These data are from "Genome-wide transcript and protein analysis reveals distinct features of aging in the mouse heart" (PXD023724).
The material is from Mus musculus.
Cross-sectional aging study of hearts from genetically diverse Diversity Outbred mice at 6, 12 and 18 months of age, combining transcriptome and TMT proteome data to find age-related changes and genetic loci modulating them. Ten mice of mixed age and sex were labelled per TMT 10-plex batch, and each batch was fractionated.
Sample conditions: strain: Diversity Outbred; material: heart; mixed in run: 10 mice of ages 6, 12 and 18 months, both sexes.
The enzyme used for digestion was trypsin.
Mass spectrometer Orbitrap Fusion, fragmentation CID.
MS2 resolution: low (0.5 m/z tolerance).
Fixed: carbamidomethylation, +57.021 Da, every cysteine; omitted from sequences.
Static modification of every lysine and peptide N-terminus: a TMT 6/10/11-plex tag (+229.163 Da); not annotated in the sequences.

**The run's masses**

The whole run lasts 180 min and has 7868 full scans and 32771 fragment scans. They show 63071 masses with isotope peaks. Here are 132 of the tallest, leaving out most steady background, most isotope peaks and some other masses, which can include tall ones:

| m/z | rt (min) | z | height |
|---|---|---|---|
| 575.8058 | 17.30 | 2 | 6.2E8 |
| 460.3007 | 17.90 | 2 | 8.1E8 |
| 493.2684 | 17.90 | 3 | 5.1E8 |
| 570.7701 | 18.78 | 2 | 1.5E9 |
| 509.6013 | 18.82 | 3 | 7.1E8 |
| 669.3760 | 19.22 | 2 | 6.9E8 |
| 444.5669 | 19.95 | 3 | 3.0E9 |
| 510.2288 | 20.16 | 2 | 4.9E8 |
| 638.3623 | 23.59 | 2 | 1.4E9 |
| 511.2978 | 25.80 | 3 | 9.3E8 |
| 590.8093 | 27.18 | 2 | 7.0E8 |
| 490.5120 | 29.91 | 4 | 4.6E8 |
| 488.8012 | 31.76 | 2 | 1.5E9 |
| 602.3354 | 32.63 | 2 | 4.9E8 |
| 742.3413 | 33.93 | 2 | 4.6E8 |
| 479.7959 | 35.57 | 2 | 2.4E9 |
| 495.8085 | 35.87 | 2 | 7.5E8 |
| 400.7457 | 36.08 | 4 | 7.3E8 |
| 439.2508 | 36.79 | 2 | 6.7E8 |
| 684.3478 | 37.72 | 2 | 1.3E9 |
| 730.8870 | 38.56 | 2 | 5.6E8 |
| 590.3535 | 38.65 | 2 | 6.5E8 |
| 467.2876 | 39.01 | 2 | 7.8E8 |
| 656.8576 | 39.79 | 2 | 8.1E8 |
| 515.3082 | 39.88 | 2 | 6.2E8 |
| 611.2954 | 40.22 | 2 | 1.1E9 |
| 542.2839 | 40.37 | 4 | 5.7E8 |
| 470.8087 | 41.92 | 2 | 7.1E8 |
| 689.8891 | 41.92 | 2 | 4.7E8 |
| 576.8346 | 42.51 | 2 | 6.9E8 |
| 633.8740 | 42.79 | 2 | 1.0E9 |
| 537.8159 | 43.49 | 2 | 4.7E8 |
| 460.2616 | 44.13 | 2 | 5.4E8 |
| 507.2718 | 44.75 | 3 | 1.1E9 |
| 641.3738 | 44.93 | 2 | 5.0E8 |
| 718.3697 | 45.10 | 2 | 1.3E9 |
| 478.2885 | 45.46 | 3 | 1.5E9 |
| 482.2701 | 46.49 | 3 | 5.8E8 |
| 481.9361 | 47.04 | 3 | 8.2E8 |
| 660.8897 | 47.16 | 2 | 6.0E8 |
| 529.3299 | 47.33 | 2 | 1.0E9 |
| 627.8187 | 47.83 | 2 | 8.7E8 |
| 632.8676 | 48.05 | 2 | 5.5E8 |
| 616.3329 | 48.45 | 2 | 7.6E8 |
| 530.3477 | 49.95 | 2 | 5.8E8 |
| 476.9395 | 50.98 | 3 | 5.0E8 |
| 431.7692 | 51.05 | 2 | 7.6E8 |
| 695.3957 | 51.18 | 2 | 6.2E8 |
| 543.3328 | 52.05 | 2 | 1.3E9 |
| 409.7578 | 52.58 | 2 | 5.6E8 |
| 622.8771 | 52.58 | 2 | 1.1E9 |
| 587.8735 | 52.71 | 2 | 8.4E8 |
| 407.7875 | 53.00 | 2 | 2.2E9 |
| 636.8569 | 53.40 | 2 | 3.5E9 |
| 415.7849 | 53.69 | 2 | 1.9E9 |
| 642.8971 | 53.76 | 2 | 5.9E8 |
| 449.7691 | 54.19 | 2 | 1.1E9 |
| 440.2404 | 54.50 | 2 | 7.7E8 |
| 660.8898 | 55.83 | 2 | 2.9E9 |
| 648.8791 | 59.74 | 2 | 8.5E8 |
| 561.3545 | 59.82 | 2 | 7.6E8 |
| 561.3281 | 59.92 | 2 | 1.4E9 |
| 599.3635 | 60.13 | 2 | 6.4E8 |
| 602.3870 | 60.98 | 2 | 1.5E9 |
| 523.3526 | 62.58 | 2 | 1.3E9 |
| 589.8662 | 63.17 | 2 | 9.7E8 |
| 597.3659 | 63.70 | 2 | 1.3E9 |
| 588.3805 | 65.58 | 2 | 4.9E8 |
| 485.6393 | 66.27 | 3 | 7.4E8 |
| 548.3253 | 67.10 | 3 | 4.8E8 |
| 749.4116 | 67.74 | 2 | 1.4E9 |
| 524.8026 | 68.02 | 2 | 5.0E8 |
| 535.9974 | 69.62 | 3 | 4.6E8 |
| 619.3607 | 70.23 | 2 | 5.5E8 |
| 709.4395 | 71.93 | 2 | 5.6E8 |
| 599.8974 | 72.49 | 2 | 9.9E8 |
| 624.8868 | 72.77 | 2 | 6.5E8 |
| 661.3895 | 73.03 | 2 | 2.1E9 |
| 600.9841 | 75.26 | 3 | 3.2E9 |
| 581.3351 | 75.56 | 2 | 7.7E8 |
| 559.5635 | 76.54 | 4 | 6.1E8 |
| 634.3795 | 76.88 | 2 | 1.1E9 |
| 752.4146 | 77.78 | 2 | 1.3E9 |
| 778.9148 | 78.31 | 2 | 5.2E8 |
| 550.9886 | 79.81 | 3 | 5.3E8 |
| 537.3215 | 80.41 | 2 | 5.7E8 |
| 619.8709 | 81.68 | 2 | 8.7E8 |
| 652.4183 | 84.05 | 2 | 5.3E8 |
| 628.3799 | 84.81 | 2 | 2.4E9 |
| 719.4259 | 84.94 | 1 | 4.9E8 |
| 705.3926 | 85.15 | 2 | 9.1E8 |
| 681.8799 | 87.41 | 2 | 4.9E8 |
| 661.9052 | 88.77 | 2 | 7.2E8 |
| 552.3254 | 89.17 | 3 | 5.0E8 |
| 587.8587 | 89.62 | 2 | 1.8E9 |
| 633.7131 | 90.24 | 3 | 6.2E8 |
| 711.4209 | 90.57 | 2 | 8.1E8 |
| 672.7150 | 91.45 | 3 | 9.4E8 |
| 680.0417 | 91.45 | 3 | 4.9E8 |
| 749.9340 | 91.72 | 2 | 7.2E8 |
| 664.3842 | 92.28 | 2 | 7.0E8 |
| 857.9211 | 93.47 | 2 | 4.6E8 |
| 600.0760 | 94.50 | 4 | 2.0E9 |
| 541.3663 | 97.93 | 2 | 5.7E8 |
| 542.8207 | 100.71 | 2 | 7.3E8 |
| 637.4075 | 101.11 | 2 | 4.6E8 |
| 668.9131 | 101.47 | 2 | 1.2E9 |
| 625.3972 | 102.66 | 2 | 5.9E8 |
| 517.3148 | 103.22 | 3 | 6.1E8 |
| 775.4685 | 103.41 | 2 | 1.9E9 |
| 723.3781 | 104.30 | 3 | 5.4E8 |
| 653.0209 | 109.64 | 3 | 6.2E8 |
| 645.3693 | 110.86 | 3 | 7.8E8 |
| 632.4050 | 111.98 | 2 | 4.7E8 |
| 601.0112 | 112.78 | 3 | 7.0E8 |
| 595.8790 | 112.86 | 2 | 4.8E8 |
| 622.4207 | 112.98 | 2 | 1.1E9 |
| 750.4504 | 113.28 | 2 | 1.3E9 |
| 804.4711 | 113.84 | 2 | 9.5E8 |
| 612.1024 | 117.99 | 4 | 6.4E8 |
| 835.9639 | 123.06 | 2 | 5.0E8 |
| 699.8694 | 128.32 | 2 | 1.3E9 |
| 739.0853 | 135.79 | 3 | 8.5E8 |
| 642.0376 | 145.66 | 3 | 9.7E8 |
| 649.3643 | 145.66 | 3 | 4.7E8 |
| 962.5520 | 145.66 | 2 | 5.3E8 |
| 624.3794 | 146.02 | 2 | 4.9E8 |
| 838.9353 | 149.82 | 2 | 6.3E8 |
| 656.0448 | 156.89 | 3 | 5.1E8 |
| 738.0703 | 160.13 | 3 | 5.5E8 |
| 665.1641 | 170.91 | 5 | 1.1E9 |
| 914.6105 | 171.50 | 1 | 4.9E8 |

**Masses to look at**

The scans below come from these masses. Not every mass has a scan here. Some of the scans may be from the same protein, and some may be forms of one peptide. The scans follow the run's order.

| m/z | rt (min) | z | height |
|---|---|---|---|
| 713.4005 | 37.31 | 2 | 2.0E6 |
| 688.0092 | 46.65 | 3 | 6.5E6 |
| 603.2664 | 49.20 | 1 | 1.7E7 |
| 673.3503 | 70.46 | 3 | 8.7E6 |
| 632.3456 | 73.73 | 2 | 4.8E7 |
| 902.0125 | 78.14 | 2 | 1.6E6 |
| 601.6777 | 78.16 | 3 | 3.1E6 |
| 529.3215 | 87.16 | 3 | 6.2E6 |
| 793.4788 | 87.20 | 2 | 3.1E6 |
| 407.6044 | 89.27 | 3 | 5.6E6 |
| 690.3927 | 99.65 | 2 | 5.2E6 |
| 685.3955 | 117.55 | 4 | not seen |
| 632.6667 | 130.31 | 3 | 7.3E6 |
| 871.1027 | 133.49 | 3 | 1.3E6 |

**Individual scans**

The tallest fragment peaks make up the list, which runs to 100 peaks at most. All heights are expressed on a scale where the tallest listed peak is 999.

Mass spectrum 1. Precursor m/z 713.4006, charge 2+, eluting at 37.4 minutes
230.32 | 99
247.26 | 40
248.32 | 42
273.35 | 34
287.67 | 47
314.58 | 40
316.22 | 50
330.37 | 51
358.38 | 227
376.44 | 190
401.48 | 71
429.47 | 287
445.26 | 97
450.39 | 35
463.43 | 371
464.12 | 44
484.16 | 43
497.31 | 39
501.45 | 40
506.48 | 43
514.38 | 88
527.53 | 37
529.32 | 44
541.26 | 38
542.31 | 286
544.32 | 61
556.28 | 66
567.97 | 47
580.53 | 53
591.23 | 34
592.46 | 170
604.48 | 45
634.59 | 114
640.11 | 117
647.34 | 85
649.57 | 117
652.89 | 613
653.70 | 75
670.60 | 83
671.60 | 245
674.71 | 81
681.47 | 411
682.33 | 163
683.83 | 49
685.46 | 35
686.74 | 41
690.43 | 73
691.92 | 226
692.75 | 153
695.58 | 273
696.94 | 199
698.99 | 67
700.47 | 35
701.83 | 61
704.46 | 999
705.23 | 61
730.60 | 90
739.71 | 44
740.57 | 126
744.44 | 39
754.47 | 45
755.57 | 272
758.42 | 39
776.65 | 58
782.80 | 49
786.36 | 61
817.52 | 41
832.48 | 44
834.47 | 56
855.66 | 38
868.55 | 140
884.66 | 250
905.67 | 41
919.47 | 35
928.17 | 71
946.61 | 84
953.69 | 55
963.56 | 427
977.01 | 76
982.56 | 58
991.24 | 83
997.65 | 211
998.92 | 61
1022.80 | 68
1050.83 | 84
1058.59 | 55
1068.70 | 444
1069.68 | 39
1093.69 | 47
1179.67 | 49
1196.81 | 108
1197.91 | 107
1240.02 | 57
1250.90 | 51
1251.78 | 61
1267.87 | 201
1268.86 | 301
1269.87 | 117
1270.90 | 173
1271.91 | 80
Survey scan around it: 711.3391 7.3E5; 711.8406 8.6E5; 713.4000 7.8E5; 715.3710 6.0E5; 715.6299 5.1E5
Matched peaks:
330.37: a1
358.38: b1
376.44: y1
401.48: a2
429.47: b2
463.43: y2
514.38: a3
592.46: y3
671.60: b4
704.46: p-18^2
755.57: y4
817.52: b5-17
884.66: y5
946.61: b6-17
963.56: b6
997.65: y6
1068.70: y7
1069.68: y7 M+1
Best hit: QALEYESK - almost certain
From: A-kinase anchor protein 9 (Akap9, Q70FJ1)

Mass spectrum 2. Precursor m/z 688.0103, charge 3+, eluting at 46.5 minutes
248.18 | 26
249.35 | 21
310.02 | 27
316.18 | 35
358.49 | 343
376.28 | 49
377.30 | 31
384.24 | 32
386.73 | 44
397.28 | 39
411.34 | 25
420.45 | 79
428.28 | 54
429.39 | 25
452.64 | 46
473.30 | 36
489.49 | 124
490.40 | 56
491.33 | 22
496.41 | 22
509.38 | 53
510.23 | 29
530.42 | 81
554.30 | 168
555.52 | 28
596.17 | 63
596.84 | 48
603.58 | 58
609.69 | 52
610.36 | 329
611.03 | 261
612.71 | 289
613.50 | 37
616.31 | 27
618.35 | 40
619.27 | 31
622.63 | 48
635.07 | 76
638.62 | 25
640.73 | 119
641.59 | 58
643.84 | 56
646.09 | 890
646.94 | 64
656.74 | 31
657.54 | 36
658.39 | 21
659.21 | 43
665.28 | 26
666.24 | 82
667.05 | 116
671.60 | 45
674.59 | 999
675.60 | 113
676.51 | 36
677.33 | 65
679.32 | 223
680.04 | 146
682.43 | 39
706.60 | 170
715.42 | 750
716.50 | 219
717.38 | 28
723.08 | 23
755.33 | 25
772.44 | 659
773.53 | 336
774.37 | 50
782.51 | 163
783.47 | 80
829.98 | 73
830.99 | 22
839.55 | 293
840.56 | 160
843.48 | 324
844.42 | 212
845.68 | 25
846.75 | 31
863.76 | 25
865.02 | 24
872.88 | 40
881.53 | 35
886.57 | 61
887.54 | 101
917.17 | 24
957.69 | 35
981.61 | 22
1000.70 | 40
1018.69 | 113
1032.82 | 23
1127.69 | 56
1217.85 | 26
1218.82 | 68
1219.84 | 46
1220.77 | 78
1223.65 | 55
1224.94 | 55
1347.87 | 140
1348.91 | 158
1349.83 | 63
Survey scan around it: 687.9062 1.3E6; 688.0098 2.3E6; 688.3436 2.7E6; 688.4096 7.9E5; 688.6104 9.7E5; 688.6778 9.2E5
Matched peaks:
358.49: y7^2
384.24: b2
554.30: b4
610.36: b11^2
612.71: y13^2
618.35: y6
640.73: y14^2
646.09: b12^2
674.59: b13^2
706.60: y15^2
715.42: y7
716.50: y7 M+1
772.44: y8
773.53: y8 M+1
782.51: b6
839.55: b7
840.56: b7 M+1
843.48: y9
844.42: y9 M+1
1223.65: y13
1347.87: b13
Best hit: GPP[Oxidation]GPMGPP[Oxidation]GLAGPP[Oxidation]GESGR - about even; else GPP[Oxidation]GPMGP[Oxidation]PGLAGPP[Oxidation]GESGR - less likely; else GPPGPM[Oxidation]GPP[Oxidation]GLAGPP[Oxidation]GESGR - less likely
From: Collagen alpha-1(I) chain (Col1a1, P11087), if the peptide is right

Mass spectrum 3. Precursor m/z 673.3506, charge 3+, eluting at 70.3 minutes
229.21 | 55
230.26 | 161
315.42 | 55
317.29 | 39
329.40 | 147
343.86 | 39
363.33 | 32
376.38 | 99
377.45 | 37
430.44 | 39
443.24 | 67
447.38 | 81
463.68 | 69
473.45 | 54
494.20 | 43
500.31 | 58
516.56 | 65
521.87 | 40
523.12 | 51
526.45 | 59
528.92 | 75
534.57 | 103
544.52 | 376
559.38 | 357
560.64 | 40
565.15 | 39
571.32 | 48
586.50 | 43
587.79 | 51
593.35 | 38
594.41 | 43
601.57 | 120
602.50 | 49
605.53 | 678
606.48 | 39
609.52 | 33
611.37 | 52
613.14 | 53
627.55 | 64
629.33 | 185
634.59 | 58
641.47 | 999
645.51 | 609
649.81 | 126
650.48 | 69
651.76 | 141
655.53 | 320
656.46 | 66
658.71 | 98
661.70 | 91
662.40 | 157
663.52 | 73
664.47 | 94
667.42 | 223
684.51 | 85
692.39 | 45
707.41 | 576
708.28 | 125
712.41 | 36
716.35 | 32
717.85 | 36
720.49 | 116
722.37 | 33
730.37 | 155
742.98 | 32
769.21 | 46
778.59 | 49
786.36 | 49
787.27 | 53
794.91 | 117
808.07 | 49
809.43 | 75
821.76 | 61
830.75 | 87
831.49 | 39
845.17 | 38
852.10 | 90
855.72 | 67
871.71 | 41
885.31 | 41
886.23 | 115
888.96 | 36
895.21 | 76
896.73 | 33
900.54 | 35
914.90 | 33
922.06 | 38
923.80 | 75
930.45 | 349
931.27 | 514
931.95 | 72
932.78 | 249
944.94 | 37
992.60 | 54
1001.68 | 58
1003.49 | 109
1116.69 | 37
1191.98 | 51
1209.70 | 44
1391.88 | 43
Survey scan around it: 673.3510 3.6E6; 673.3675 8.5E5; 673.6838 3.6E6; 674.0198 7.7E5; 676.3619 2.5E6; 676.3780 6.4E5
Matched peaks:
317.29: b1
376.38: y1
447.38: y2
534.57: y3
559.38: b3
605.53: y4 or y9^2
649.81: b9^2
667.42: p-18^3
707.41: b10^2
720.49: y5
722.37: b4
730.37: y11^2
794.91: y12^2
809.43: b5
1209.70: y9
Best hit: SIEYSPQLEDASAK and a sodium ion in place of a proton (+21.982 Da), position not fixed by the fragments - highly likely
From: Basement membrane-specific heparan sulfate proteoglycan core protein (Hspg2, Q05793)

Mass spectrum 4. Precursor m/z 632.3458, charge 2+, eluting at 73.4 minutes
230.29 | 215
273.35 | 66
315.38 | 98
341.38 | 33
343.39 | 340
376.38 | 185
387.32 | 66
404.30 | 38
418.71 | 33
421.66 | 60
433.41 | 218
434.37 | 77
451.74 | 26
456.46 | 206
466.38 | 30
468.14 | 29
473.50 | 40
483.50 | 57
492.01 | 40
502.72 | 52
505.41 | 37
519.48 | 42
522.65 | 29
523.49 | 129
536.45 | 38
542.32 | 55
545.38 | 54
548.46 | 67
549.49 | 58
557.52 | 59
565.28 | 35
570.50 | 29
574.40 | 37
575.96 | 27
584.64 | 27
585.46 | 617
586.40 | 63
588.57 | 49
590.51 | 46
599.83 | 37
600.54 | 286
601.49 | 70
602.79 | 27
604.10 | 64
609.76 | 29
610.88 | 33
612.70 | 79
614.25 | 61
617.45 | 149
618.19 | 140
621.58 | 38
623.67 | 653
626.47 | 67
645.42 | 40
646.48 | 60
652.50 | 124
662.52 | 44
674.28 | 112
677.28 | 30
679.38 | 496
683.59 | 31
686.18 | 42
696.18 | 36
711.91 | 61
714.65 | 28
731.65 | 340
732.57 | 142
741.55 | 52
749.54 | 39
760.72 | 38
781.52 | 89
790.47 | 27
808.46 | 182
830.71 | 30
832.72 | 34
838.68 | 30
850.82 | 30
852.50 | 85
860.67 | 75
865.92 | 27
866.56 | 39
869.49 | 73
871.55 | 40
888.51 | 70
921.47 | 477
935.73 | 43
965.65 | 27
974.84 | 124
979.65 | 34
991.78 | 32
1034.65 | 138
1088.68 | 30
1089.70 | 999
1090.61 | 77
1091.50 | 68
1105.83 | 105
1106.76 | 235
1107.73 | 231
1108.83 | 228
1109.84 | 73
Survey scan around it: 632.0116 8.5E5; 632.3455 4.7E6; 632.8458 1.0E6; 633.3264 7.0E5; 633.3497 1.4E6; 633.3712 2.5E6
Matched peaks:
315.38: a1
343.39: b1
387.32: y3-17
404.30: y3
456.46: b2
557.52: a3
585.46: b3
586.40: b3 M+1
623.67: p-18^2
679.38: y5
714.65: b4-18
732.57: b4
790.47: y6-18
808.46: y6
860.67: b5
921.47: y7
1089.70: b7
1090.61: b7 M+1
Best hit: LLEFQNDR - almost certain
From: Ferritin light chain 1 (Ftl1, P29391)

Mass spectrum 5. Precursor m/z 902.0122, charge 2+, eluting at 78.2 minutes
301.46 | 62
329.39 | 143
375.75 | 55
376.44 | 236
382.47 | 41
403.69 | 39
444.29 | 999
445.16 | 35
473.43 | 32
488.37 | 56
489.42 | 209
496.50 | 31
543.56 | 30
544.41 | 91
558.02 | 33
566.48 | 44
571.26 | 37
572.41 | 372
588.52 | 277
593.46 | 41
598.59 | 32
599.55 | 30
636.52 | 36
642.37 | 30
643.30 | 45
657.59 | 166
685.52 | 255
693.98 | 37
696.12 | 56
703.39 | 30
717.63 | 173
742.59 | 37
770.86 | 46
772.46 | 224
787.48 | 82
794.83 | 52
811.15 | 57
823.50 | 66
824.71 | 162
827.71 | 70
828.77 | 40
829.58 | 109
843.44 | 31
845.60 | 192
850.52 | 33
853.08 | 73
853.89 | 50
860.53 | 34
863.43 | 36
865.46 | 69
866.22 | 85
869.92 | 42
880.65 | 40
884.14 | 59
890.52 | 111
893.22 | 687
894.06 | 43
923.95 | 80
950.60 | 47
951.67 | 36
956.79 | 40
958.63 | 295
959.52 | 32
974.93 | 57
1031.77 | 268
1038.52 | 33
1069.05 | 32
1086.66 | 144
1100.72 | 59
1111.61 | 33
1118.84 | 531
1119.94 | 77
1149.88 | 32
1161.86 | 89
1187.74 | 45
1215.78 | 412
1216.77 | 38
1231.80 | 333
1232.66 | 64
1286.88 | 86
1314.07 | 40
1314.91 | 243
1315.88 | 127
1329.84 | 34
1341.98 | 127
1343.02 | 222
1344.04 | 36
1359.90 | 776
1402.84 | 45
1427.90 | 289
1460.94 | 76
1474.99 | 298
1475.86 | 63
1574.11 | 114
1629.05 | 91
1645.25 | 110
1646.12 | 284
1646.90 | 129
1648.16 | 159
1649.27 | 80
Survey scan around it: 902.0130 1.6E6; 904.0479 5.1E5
Matched peaks:
301.46: a1
329.39: b1
376.44: y1
444.29: b2
445.16: b2 M+1
489.42: y2
544.41: a3
572.41: b3
588.52: y3
657.59: a4
685.52: b4
717.63: y4
772.46: b5
827.71: y5-18
828.77: y5-18 M+1
829.58: b6
845.60: y5
893.22: p-18^2
958.63: b7
959.52: b7 M+1
1031.77: y7
1086.66: b8
1100.72: y8-18
1118.84: y8
1119.94: y8 M+1
1187.74: a9
1215.78: b9
1216.77: b9 M+1
1231.80: y9
1232.66: y9 M+1
1314.91: b10
1315.88: b10 M+1
1359.90: y10
1427.90: b11
1474.99: y11
1475.86: y11 M+1
Best hit: VDQLSGEQEVLK - almost certain
From: C-Jun-amino-terminal kinase-interacting protein 3 (Mapk8ip3, Q9ESN9)

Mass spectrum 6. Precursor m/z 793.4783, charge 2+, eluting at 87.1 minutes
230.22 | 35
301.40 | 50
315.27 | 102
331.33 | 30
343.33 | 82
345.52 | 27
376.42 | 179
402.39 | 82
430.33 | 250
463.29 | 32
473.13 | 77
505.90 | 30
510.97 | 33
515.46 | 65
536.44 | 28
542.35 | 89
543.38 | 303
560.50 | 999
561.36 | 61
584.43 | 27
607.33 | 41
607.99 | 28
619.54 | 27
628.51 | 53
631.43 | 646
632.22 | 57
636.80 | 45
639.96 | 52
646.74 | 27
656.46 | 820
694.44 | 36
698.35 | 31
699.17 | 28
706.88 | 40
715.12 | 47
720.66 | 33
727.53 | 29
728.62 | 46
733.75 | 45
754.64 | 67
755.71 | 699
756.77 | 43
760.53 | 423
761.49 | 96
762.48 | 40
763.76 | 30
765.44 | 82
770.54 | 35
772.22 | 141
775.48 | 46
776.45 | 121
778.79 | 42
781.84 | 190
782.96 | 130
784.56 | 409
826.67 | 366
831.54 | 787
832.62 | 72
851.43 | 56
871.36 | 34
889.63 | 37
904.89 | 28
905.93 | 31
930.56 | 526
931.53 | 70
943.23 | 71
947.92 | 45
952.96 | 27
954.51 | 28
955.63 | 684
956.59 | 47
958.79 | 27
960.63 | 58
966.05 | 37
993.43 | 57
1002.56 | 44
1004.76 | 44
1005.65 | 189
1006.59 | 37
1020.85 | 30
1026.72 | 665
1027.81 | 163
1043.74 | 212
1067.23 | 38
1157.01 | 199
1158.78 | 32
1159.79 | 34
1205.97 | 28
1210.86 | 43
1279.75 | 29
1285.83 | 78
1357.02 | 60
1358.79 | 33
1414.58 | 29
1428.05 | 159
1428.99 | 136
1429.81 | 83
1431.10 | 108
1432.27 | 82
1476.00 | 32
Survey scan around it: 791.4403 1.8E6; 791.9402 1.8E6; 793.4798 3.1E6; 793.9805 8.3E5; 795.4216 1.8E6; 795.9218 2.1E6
Matched peaks:
301.40: b1
376.42: y1
402.39: a2
430.33: b2
463.29: y2
515.46: a3
542.35: y3-18
543.38: b3
560.50: y3
561.36: y3 M+1
628.51: a4
631.43: y4
656.46: b4
755.71: b5
756.77: b5 M+1
760.53: y5
761.49: y5 M+1
784.56: p-18^2
826.67: b6
831.54: y6
832.62: y6 M+1
930.56: y7
931.53: y7 M+1
955.63: b7
956.59: b7 M+1
1026.72: b8
1027.81: b8 M+1
1043.74: y8
1210.86: b10
1285.83: y10
Best hit: AELLVAEAPSK - almost certain
From: Basement membrane-specific heparan sulfate proteoglycan core protein (Hspg2, Q05793)

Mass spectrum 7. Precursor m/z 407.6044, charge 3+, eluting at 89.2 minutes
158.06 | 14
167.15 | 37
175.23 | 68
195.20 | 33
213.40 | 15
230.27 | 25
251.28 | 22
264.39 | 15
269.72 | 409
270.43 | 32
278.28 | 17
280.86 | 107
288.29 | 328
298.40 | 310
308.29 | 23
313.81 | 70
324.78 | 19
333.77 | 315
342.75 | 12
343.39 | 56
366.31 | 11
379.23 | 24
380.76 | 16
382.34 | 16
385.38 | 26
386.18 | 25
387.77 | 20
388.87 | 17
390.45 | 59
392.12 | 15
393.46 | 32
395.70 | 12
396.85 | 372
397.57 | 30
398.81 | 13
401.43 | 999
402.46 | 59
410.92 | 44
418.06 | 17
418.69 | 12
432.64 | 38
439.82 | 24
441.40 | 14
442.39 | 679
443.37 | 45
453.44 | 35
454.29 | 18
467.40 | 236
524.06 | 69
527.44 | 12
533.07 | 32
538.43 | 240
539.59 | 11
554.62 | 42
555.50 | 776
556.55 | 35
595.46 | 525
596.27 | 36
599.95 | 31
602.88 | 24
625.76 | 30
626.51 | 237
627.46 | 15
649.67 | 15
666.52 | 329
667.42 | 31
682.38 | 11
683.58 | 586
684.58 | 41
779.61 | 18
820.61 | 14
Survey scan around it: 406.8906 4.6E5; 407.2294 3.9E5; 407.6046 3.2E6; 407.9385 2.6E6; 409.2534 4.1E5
Matched peaks:
175.23: y1
269.72: y4^2
288.29: y2
298.40: y5^2
313.81: b4^2
333.77: y6^2
343.39: b1
390.45: y7^2
401.43: y3
402.46: y3 M+1
410.92: b6^2
439.82: y8^2
442.39: b2
443.37: b2 M+1
467.40: b7^2
524.06: b8^2
538.43: y4
539.59: y4 M+1
555.50: b3
556.55: b3 M+1
595.46: y5
596.27: y5 M+1
626.51: b4
627.46: b4 M+1
666.52: y6
667.42: y6 M+1
683.58: b5
684.58: b5 M+1
779.61: y7
Best hit: LVIAGHLLR - almost certain
From: Short-chain specific acyl-CoA dehydrogenase, mitochondrial (Acads, Q07417)

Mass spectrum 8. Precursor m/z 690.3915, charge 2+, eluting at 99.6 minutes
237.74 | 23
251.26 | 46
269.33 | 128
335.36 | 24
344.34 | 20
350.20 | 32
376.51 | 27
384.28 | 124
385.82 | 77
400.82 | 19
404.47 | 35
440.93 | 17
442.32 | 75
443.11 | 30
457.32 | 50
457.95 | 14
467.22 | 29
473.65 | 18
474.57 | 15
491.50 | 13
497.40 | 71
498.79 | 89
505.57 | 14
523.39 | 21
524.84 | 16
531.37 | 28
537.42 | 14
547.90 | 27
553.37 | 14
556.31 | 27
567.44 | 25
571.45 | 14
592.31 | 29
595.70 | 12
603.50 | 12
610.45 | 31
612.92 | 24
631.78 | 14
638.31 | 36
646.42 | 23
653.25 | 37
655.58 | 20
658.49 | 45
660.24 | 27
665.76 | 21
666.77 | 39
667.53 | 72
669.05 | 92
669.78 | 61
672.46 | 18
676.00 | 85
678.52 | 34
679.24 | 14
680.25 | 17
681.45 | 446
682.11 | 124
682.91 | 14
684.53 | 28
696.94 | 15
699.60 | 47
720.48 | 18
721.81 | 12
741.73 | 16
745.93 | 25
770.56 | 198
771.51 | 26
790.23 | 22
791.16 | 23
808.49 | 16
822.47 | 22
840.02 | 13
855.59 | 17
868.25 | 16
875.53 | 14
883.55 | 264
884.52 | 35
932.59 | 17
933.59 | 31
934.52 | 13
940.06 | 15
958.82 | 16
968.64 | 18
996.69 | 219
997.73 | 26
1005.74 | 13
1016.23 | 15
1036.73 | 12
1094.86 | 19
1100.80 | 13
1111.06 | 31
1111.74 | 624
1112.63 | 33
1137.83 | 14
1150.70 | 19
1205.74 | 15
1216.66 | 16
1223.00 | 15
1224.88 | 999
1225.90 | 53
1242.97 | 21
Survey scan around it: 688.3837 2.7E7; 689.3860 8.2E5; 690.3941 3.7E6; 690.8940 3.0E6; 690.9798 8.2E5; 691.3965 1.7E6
Matched peaks:
251.26: y2-18
269.33: y2
384.28: y3
457.32: b2
497.40: y4
610.45: y5
699.60: b4
770.56: b5
771.51: b5 M+1
883.55: b6
884.52: b6 M+1
996.69: b7
997.73: b7 M+1
1111.74: b8
1112.63: b8 M+1
1224.88: b9
1225.90: b9 M+1
Best hit: NLNQALLDLH - almost certain
From: Ferritin light chain 1 (Ftl1, P29391)

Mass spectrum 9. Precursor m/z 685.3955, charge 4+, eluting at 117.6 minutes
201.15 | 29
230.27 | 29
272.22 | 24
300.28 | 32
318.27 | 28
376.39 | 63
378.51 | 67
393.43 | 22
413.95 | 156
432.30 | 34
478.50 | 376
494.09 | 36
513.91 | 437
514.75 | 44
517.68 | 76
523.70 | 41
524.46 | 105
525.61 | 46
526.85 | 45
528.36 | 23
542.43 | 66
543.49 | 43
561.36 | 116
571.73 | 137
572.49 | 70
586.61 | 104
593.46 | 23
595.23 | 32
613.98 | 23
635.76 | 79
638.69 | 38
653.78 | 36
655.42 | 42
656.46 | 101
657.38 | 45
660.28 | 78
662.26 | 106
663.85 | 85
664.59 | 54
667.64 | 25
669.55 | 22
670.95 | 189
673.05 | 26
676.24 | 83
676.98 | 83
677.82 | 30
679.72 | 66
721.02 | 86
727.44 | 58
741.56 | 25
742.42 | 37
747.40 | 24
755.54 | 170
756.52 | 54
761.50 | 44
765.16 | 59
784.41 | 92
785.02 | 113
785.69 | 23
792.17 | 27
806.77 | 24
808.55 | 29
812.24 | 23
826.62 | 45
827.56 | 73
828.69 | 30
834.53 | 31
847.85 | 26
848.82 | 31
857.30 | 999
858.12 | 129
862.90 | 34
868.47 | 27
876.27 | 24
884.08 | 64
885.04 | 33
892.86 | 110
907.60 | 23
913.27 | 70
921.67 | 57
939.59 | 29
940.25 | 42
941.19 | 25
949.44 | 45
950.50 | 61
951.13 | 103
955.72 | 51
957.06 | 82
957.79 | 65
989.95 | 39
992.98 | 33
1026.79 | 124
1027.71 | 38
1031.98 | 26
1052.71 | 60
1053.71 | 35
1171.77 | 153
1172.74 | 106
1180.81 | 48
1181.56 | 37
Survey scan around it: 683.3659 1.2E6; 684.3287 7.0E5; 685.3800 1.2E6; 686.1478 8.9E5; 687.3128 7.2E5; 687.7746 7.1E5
Against scan 6, this peptide measures about 1152.61 Da heavier. The peaks in common include scan 6's b4, b5, b6, b7 and b8.
Matched peaks:
413.95: b6^2
432.30: y3
478.50: b7^2
513.91: b8^2
561.36: y4
571.73: y13^3
586.61: y10^2
656.46: b4
657.38: b4 M+1
662.26: y16^3
755.54: b5
756.52: b5 M+1
761.50: y6
784.41: b11^2
826.62: b6
857.30: y13^2
892.86: y14^2
955.72: b7
957.06: y15^2
1026.79: b8
1027.71: b8 M+1
1171.77: y10
1172.74: y10 M+1
Best hit: AELLVAEAPSKPITVTVEEQR - almost certain
From: a variant or close relative of Basement membrane-specific heparan sulfate proteoglycan core protein (Hspg2, Q05793)

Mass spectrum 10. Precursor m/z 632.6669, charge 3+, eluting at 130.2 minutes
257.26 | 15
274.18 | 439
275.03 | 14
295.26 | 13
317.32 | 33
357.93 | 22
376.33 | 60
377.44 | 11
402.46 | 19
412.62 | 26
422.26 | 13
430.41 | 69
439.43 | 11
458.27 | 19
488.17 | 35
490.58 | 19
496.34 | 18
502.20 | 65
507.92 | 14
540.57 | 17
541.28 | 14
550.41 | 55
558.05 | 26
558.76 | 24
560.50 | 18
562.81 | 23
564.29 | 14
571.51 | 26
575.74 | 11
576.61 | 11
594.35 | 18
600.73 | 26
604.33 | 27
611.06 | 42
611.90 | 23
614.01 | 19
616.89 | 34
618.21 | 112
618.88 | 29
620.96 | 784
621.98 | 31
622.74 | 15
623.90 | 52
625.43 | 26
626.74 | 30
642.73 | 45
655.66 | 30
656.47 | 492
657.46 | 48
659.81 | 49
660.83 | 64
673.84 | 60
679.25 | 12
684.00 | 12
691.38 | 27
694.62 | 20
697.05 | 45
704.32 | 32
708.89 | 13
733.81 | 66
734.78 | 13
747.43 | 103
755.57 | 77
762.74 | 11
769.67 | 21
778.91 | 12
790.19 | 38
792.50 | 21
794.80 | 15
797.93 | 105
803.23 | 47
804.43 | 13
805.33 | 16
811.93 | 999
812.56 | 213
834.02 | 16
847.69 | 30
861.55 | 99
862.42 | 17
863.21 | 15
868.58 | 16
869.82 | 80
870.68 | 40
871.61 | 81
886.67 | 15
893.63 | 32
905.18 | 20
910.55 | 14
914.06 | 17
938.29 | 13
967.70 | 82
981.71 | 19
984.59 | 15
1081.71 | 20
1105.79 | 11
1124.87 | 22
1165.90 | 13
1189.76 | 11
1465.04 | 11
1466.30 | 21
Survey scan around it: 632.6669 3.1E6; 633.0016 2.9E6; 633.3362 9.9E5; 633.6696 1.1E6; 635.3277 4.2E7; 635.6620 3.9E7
Matched peaks:
274.18: y2
317.32: b1
430.41: b2
550.41: y4
571.51: y9^2
620.96: y10^2
656.47: b4
657.46: b4 M+1
747.43: b11^2
755.57: b5
792.50: y6
811.93: b12^2
861.55: b13^2
893.63: y7
Best hit: SLPEVPETIEFEVR, carrying a sodium ion in place of a proton (+21.982 Da) at an undetermined site - highly likely
From: Basement membrane-specific heparan sulfate proteoglycan core protein (Hspg2, Q05793)

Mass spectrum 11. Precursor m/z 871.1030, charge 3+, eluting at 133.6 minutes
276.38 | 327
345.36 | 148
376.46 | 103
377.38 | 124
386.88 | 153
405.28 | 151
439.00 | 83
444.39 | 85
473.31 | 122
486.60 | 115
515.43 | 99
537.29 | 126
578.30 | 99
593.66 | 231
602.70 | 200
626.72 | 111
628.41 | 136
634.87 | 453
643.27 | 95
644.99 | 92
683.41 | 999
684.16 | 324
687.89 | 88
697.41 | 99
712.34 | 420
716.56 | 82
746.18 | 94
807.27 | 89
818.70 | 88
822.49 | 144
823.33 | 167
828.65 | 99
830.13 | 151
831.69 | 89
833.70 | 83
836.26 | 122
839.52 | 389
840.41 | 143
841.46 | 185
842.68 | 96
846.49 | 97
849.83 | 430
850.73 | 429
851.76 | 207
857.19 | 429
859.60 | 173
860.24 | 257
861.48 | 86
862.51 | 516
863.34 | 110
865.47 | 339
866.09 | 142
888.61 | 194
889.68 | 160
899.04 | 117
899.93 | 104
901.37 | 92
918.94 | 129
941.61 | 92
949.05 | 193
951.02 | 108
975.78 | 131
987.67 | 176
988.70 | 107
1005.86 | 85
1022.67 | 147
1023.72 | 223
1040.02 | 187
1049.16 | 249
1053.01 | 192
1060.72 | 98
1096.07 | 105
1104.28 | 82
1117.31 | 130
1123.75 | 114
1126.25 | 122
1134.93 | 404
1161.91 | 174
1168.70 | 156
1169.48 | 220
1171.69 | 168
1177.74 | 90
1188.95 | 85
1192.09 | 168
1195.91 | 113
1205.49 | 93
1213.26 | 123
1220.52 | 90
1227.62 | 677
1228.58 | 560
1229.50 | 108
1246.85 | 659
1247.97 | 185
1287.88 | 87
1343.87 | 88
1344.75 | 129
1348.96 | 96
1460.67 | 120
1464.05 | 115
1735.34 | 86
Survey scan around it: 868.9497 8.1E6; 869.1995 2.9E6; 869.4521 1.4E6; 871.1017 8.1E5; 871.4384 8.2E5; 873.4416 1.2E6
Matched peaks:
276.38: y2
345.36: b1
405.28: y3
444.39: b2
515.43: b3
634.87: y10^2
859.60: b7
862.51: b14^2
865.47: p-18^3
888.61: y7
949.05: y16^2
975.78: b16^2
987.67: b8
988.70: b8 M+1
1005.86: y17^2
1049.16: y18^2
1104.28: b18^2
1168.70: b19^2
1343.87: b11
Best hit: DVASLGSQLQDTQELLQEETR + a sodium ion in place of a proton (+21.982 Da) (site open) - highly likely
From: Myosin-11 (Myh11, O08638)

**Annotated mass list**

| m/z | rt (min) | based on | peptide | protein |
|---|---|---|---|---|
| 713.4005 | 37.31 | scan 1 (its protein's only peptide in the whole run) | QALEYESK | Akap9 (rests on one peptide) |
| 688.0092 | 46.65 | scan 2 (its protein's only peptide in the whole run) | GPP[Oxidation]GPMGPP[Oxidation]GLAGPP[Oxidation]GESGR (uncertain) | Col1a1, if the peptide is right (rests on one peptide) |
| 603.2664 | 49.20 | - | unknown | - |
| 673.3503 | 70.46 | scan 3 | SIEYSPQLEDASAK, carrying a sodium ion in place of a proton (+21.982 Da) at an undetermined site | Hspg2 |
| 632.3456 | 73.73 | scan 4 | LLEFQNDR | Ftl1 |
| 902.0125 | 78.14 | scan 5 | VDQLSGEQEVLK | Mapk8ip3 |
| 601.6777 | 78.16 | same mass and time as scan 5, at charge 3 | VDQLSGEQEVLK | Mapk8ip3 |
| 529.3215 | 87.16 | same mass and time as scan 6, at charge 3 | AELLVAEAPSK | Hspg2 |
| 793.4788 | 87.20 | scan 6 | AELLVAEAPSK | Hspg2 |
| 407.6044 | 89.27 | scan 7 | LVIAGHLLR | Acads |
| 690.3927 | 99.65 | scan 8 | NLNQALLDLH | Ftl1 |
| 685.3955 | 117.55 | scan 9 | AELLVAEAPSKPITVTVEEQR | a variant or close relative of Hspg2 |
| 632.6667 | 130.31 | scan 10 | SLPEVPETIEFEVR, carrying a sodium ion in place of a proton (+21.982 Da) at an undetermined site | Hspg2 |
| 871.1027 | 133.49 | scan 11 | DVASLGSQLQDTQELLQEETR, carrying a sodium ion in place of a proton (+21.982 Da) at an undetermined site | Myh11 |

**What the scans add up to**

- Scans 3, 6, 9 and 10: 4 peptides of Basement membrane-specific heparan sulfate proteoglycan core protein (Hspg2, Q05793) or of its close relatives.
- Scans 4 and 8: 2 peptides of Ferritin light chain 1 (Ftl1, P29391). These scans cover residues 66-73 and 106-115 of its 183 residues.